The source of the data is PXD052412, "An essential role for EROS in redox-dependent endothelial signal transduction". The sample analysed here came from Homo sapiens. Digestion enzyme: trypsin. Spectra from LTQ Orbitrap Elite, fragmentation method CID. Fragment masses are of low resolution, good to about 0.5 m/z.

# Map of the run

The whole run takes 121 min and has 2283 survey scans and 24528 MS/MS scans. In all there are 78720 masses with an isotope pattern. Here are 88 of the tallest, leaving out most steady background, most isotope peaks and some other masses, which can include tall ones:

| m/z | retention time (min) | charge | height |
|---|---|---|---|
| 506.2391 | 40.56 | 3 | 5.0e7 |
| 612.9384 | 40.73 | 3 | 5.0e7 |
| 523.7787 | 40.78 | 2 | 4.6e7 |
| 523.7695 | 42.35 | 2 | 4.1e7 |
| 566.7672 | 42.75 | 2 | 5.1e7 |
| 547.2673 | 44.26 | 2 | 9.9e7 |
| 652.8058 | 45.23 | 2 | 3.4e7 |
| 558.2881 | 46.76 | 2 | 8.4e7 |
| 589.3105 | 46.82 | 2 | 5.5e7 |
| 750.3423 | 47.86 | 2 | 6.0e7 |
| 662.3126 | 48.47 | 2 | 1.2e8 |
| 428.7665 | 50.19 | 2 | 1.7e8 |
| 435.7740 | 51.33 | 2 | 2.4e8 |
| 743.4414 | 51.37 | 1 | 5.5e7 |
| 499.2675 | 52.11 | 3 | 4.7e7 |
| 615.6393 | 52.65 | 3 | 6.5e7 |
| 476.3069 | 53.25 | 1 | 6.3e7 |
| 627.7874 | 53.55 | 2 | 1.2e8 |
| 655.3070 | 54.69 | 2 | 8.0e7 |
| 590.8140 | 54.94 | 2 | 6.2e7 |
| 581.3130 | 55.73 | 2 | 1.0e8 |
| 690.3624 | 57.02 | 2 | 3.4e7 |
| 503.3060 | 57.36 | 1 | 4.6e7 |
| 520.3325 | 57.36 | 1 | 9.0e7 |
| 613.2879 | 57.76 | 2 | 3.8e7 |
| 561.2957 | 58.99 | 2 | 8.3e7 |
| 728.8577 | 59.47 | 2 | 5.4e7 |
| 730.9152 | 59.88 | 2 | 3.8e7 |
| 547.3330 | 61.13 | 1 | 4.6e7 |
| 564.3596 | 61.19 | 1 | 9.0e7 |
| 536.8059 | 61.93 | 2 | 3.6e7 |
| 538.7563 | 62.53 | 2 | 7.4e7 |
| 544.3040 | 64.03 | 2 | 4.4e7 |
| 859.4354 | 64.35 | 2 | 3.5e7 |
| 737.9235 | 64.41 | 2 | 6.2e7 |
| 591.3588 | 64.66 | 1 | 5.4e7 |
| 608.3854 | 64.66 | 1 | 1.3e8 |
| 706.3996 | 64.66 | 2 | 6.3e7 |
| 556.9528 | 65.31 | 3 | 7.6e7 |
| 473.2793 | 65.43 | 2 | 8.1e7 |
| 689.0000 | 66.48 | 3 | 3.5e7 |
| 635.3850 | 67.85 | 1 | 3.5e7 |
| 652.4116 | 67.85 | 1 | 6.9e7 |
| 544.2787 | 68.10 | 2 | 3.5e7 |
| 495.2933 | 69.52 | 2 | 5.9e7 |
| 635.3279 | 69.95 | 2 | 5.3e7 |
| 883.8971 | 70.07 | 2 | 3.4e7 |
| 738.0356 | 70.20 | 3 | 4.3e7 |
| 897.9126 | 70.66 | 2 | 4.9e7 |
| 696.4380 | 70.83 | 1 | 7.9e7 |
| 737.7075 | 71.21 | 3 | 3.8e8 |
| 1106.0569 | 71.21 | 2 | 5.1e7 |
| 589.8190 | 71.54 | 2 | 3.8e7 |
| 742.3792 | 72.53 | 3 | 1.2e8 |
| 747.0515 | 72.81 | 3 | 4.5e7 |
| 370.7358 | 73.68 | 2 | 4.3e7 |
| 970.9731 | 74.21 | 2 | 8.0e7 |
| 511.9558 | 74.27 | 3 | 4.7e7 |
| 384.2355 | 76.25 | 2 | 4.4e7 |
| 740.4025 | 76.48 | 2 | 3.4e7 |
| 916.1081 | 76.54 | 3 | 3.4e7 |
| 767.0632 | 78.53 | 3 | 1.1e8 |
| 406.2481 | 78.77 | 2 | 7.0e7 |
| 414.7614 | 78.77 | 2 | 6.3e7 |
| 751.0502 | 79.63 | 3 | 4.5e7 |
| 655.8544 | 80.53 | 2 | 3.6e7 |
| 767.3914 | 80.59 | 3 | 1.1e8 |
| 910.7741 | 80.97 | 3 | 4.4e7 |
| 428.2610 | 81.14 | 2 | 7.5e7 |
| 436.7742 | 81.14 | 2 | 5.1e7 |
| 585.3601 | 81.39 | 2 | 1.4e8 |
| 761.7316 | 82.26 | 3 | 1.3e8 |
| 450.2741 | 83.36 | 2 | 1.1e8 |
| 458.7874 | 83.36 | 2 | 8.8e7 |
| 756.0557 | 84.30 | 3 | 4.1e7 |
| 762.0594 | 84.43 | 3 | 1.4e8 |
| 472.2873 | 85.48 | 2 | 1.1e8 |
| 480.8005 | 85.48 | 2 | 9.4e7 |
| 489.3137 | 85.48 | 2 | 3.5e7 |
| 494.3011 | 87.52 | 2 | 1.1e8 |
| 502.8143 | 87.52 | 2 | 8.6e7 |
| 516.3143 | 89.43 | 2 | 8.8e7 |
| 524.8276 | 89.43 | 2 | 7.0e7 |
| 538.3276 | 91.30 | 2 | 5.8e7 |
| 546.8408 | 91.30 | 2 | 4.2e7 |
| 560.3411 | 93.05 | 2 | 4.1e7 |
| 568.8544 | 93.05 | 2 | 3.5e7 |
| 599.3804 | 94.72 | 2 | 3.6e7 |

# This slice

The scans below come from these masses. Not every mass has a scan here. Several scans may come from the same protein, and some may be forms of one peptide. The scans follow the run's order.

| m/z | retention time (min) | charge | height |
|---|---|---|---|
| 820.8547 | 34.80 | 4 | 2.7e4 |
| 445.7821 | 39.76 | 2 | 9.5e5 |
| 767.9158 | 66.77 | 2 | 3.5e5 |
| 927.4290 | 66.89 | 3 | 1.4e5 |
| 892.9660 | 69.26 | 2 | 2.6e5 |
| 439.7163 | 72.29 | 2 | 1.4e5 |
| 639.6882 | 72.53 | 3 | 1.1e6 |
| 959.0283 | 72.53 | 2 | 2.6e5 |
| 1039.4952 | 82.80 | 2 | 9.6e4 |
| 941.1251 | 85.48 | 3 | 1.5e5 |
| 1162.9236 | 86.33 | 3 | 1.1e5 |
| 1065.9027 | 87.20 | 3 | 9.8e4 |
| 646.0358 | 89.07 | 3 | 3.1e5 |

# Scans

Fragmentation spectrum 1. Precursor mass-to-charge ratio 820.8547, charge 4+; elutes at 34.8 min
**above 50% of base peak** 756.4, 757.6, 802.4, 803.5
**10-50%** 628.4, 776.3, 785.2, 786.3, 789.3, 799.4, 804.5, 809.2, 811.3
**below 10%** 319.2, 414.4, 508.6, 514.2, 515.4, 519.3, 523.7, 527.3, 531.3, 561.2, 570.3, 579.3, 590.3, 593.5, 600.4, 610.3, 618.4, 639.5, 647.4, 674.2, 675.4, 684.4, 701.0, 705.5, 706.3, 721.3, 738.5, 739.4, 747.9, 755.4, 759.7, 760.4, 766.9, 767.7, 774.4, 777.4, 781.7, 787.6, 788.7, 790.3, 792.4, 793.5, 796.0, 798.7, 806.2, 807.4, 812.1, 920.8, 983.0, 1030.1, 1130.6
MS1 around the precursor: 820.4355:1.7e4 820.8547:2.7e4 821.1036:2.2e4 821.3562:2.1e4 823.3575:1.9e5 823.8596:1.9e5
Proposed peptide: no reliable match

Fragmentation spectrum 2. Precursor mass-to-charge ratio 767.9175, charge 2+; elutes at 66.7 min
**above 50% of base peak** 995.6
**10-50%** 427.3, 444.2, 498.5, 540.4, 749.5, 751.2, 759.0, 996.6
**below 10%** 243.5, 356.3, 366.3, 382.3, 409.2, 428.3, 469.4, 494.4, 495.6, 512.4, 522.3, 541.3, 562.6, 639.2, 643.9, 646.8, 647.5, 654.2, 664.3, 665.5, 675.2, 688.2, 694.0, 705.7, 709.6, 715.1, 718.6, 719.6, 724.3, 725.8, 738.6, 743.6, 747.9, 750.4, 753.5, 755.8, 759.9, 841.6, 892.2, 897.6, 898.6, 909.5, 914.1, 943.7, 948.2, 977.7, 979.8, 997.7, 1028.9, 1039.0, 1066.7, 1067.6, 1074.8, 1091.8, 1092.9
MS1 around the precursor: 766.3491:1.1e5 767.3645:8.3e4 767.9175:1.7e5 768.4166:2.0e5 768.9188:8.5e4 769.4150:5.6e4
Proposed peptide: IEILAPPNGSVPGDR
Confidence: very likely
Fragment annotation:
- 356.3: b3
- 427.3: y4-NH3
- 428.3: y4-NH3 iso1
- 444.2: y4
- 469.4: b4
- 498.5: y10^2
- 512.4: a5
- 522.3: b5-H2O
- 540.4: b5
- 541.3: b5 iso1
- 759.0: parent-H2O^2
- 995.6: y10
- 996.6: y10 iso1
- 1066.7: y11
- 1091.8: b11
- 1092.9: b11 iso1

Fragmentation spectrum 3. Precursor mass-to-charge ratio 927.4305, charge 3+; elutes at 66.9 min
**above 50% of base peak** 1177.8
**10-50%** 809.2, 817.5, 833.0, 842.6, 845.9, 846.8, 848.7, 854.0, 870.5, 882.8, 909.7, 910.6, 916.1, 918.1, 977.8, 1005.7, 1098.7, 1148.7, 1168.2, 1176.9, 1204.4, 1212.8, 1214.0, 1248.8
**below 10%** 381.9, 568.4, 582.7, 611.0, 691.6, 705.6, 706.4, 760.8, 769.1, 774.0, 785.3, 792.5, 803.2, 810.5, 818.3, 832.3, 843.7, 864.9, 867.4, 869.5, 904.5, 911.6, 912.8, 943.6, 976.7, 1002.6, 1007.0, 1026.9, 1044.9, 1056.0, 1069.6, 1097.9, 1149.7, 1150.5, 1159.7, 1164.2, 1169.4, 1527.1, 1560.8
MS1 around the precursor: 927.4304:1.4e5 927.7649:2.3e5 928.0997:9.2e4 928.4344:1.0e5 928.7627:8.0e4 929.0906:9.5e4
Proposed peptide: N[Deamidated]GLAAGTGQGDFGPNSDGSFHASSSLTVK
Confidence: likely
Could also be: NGLAAGTGQ[Deamidated]GDFGPNSDGSFHASSSLTVK (long shot)
Fragment annotation (first sequence):
- 568.4: b7-H2O
- 611.0: y12^2
- 769.1: y15^2
- 792.5: y8
- 810.5: b10-H2O
- 817.5: y16^2
- 845.9: y17^2
- 870.5: y27^3
- 943.6: b11
- 1005.7: y20^2
- 1069.6: y21^2
- 1097.9: y22^2
- 1148.7: y23^2
- 1168.2: y24-H2O^2
- 1176.9: y24^2
- 1212.8: y25^2
- 1560.8: b17

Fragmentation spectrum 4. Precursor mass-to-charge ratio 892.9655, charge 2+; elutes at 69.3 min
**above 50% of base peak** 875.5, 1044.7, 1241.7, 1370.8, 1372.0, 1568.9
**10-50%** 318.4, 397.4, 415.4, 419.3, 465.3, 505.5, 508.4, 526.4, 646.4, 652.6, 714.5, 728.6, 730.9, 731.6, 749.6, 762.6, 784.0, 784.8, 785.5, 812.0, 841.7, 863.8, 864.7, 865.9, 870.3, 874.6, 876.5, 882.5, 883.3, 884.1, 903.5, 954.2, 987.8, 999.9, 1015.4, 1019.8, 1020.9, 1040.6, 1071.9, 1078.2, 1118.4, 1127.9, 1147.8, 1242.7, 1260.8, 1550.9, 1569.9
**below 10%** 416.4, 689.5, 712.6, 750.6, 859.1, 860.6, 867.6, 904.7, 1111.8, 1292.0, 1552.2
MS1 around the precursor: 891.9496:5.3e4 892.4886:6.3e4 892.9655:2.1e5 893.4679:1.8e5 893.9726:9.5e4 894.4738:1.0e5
Proposed peptide: VYVYLQHPAGIEPTPT
Confidence: near certain
Fragment annotation:
- 318.4: y3
- 415.4: y4
- 416.4: y4 iso1
- 712.6: y13^2
- 714.5: y7
- 785.5: y8
- 875.5: a7
- 882.5: y9
- 884.1: parent-H2O^2
- 903.5: b7
- 904.7: b7 iso1
- 1241.7: b11
- 1242.7: b11 iso1
- 1260.8: y12
- 1370.8: b12
- 1372.0: b12 iso1
- 1550.9: b14-H2O
- 1568.9: b14
- 1569.9: b14 iso1

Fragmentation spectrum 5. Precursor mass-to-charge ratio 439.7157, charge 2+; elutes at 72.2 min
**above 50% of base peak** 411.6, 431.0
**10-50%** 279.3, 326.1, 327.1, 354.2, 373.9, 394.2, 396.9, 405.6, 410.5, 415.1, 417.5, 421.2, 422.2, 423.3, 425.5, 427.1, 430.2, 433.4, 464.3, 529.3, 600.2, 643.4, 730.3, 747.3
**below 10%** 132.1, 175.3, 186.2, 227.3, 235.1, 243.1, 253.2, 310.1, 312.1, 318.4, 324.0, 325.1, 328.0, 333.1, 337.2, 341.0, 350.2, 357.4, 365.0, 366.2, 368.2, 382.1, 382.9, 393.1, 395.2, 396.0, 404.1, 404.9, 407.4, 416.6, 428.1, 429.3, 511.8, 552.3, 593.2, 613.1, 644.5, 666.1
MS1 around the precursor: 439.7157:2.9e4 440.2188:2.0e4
Proposed peptide: GDLENAFL
Confidence: near certain
Fragment annotation:
- 132.1: y1
- 279.3: y2
- 350.2: y3
- 415.1: b4
- 431.0: parent-H2O^2
- 464.3: y4
- 529.3: b5
- 593.2: y5
- 600.2: b6
- 730.3: b7-NH3
- 747.3: b7

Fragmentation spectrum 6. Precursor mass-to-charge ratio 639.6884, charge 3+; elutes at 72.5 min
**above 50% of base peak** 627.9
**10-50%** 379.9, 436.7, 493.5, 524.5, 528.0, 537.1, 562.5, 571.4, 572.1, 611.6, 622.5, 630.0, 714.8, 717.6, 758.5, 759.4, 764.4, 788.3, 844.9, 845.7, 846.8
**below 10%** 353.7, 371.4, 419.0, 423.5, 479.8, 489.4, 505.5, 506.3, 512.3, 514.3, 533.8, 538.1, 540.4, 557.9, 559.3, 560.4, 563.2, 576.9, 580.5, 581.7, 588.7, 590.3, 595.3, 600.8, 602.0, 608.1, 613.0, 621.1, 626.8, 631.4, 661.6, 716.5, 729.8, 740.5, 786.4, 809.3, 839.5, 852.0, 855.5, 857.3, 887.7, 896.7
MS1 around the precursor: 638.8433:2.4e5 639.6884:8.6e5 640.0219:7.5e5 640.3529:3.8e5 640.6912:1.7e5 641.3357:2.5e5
Proposed peptide: VDREITMVEQQISKLK
Confidence: very likely
Fragment annotation:
- 371.4: b3
- 537.1: y9^2
- 588.7: y5
- 714.8: b6
- 844.9: y7
- 845.7: b7

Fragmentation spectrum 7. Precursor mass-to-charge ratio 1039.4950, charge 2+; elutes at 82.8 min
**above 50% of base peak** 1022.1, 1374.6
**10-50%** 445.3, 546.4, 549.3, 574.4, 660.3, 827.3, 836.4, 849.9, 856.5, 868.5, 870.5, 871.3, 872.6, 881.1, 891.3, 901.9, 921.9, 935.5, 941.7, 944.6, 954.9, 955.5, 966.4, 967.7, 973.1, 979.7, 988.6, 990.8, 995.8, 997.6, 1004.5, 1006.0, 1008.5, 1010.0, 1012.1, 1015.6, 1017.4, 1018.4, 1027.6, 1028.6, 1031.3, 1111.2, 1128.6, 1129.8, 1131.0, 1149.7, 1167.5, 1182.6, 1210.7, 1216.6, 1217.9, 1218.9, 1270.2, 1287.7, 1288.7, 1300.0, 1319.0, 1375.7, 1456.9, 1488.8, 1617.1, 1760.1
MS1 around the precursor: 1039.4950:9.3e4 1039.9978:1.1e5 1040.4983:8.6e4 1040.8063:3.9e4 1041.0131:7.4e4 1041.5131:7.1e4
Proposed peptide: QGLYELSASNFELHVAQGD
Confidence: near certain
Fragment annotation:
- 445.3: b4-NH3
- 574.4: b5-NH3
- 868.5: y8
- 944.6: b17^2
- 1015.6: y9
- 1129.8: y10
- 1210.7: b11
- 1216.6: y11
- 1287.7: y12
- 1374.6: y13
- 1375.7: y13 iso1
- 1617.1: y15
- 1760.1: b16

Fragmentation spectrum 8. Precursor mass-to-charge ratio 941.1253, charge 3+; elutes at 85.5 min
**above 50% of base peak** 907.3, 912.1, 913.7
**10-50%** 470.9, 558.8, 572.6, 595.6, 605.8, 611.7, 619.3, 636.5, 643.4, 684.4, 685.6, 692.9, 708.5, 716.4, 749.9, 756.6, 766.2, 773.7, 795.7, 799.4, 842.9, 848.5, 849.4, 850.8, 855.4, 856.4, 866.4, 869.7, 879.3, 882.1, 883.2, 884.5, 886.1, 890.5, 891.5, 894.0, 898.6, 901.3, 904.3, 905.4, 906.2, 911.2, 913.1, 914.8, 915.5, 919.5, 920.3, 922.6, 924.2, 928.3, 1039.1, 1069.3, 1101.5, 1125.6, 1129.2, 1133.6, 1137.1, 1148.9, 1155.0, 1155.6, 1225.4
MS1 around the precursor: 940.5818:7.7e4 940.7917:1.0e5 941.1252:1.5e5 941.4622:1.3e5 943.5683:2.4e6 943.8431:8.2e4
Proposed peptide: not identified

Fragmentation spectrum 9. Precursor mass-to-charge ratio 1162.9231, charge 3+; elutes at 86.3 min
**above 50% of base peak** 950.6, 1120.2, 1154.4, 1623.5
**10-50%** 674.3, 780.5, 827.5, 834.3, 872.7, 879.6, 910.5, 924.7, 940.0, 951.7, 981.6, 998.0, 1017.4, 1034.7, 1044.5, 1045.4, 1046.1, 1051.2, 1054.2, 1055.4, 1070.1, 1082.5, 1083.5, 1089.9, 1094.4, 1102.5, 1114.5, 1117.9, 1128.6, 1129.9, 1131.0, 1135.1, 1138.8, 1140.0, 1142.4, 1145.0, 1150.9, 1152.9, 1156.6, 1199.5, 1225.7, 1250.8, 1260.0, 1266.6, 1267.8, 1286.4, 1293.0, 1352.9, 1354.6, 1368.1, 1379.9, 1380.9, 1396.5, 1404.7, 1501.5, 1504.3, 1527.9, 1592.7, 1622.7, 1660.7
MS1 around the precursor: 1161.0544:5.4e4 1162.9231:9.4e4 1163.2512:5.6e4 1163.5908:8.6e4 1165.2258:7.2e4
Proposed peptide: QIPFPSGTPLHAN[Deamidated]SMVSENVIQSTAVTTVSSGTK
Confidence: toss-up
Could also be: QIPFPSGTPLHANSMVSEN[Deamidated]VIQSTAVTTVSSGTK (long shot); QIPFPSGTPLHANSMVSENVIQSTAVTTVSSGTK as its M+1 isotope (long shot)
Fragment annotation (first sequence):
- 780.5: y8
- 879.6: y9
- 950.6: y10
- 951.7: y10 iso1
- 1034.7: y11-NH3
- 1138.8: y12
- 1140.0: y12 iso1
- 1156.6: y23^2
- 1266.6: y13
- 1267.8: y13 iso1
- 1354.6: b26^2
- 1379.9: y14
- 1380.9: y27^2
- 1404.7: b27^2
- 1501.5: y30^2
- 1623.5: y32^2

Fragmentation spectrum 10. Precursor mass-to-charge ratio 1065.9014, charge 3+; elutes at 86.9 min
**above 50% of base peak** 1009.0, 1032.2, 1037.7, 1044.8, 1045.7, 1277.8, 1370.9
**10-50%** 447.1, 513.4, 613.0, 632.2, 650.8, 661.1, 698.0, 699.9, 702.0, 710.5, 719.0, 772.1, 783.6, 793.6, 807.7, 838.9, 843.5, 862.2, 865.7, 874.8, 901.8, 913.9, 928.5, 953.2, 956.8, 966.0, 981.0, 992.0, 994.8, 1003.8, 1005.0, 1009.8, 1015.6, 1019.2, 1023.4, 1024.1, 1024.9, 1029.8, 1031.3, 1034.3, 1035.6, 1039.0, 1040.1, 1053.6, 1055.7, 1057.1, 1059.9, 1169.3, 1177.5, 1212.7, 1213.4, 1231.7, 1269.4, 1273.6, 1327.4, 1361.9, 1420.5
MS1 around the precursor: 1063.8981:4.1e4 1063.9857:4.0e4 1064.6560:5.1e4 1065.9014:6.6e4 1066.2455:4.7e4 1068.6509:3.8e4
Proposed peptide: DLQVSVESQQVQ[Deamidated]QVEVEATVKPELTAALR
Confidence: long shot
Could also be: DLQVSVESQQVQQ[Deamidated]VEVEATVKPELTAALR (long shot); DLQVSVESQQVQQVEVEATVKPELTAALR as its M+1 isotope (long shot); DLQVSVESQQ[Deamidated]VQQVEVEATVKPELTAALR (long shot)
Fragment annotation (first sequence):
- 699.9: y13^2
- 992.0: y18^2
- 1213.4: y22^2 or b11
- 1277.8: y23^2
- 1327.4: y24^2
- 1370.9: y25^2
- 1420.5: y26^2

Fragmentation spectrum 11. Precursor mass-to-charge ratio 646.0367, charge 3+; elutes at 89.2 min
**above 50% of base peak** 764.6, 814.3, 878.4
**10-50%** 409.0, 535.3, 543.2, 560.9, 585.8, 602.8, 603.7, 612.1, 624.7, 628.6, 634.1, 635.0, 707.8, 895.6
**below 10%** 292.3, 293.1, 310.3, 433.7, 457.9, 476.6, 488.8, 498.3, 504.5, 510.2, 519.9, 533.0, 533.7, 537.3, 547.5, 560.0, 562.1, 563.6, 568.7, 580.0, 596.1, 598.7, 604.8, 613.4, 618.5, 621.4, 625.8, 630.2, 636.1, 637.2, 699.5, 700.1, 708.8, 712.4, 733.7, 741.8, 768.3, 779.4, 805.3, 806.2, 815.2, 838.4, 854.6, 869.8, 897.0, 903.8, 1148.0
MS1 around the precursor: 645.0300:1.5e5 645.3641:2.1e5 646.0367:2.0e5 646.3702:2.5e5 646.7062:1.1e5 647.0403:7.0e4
Proposed peptide: SLLRSLLGMLSDLQVYK
Confidence: very likely
Fragment annotation:
- 310.3: y2
- 409.0: y3
- 537.3: y4
- 543.2: b10^2
- 624.7: y11-H2O^2
- 634.1: y11^2
- 635.0: b12-H2O^2
- 764.6: b14^2
- 814.3: b15^2
- 895.6: b16^2

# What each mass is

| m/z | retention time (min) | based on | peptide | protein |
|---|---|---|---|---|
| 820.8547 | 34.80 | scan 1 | not assigned | - |
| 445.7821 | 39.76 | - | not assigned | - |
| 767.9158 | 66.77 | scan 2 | IEILAPPNGSVPGDR | AIMP1 |
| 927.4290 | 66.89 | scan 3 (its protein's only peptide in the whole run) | N[Deamidated]GLAAGTGQGDFGPNSDGSFHASSSLTVK (site uncertain) | FCGRT (rests on one peptide) |
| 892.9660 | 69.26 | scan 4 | VYVYLQHPAGIEPTPT | ITGA5 |
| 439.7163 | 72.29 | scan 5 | GDLENAFL | ANXA2 (or a close relative) |
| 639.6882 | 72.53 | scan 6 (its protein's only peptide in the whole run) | VDREITMVEQQISKLK | NCOR2 (rests on one peptide) |
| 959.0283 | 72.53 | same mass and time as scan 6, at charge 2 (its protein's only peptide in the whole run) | VDREITMVEQQISKLK | NCOR2 (rests on one peptide) |
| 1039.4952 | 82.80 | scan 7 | QGLYELSASNFELHVAQGD | TXNDC5 |
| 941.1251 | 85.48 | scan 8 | not assigned | - |
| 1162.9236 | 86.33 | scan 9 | QIPFPSGTPLHAN[Deamidated]SMVSENVIQSTAVTTVSSGTK (only a guess) | AIMP1, if the peptide is right |
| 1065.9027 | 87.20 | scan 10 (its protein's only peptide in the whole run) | DLQVSVESQQVQ[Deamidated]QVEVEATVKPELTAALR (only a guess) | PRPH, if the peptide is right (rests on one peptide) |
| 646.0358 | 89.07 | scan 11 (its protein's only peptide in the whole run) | SLLRSLLGMLSDLQVYK | CUL4A (rests on one peptide) |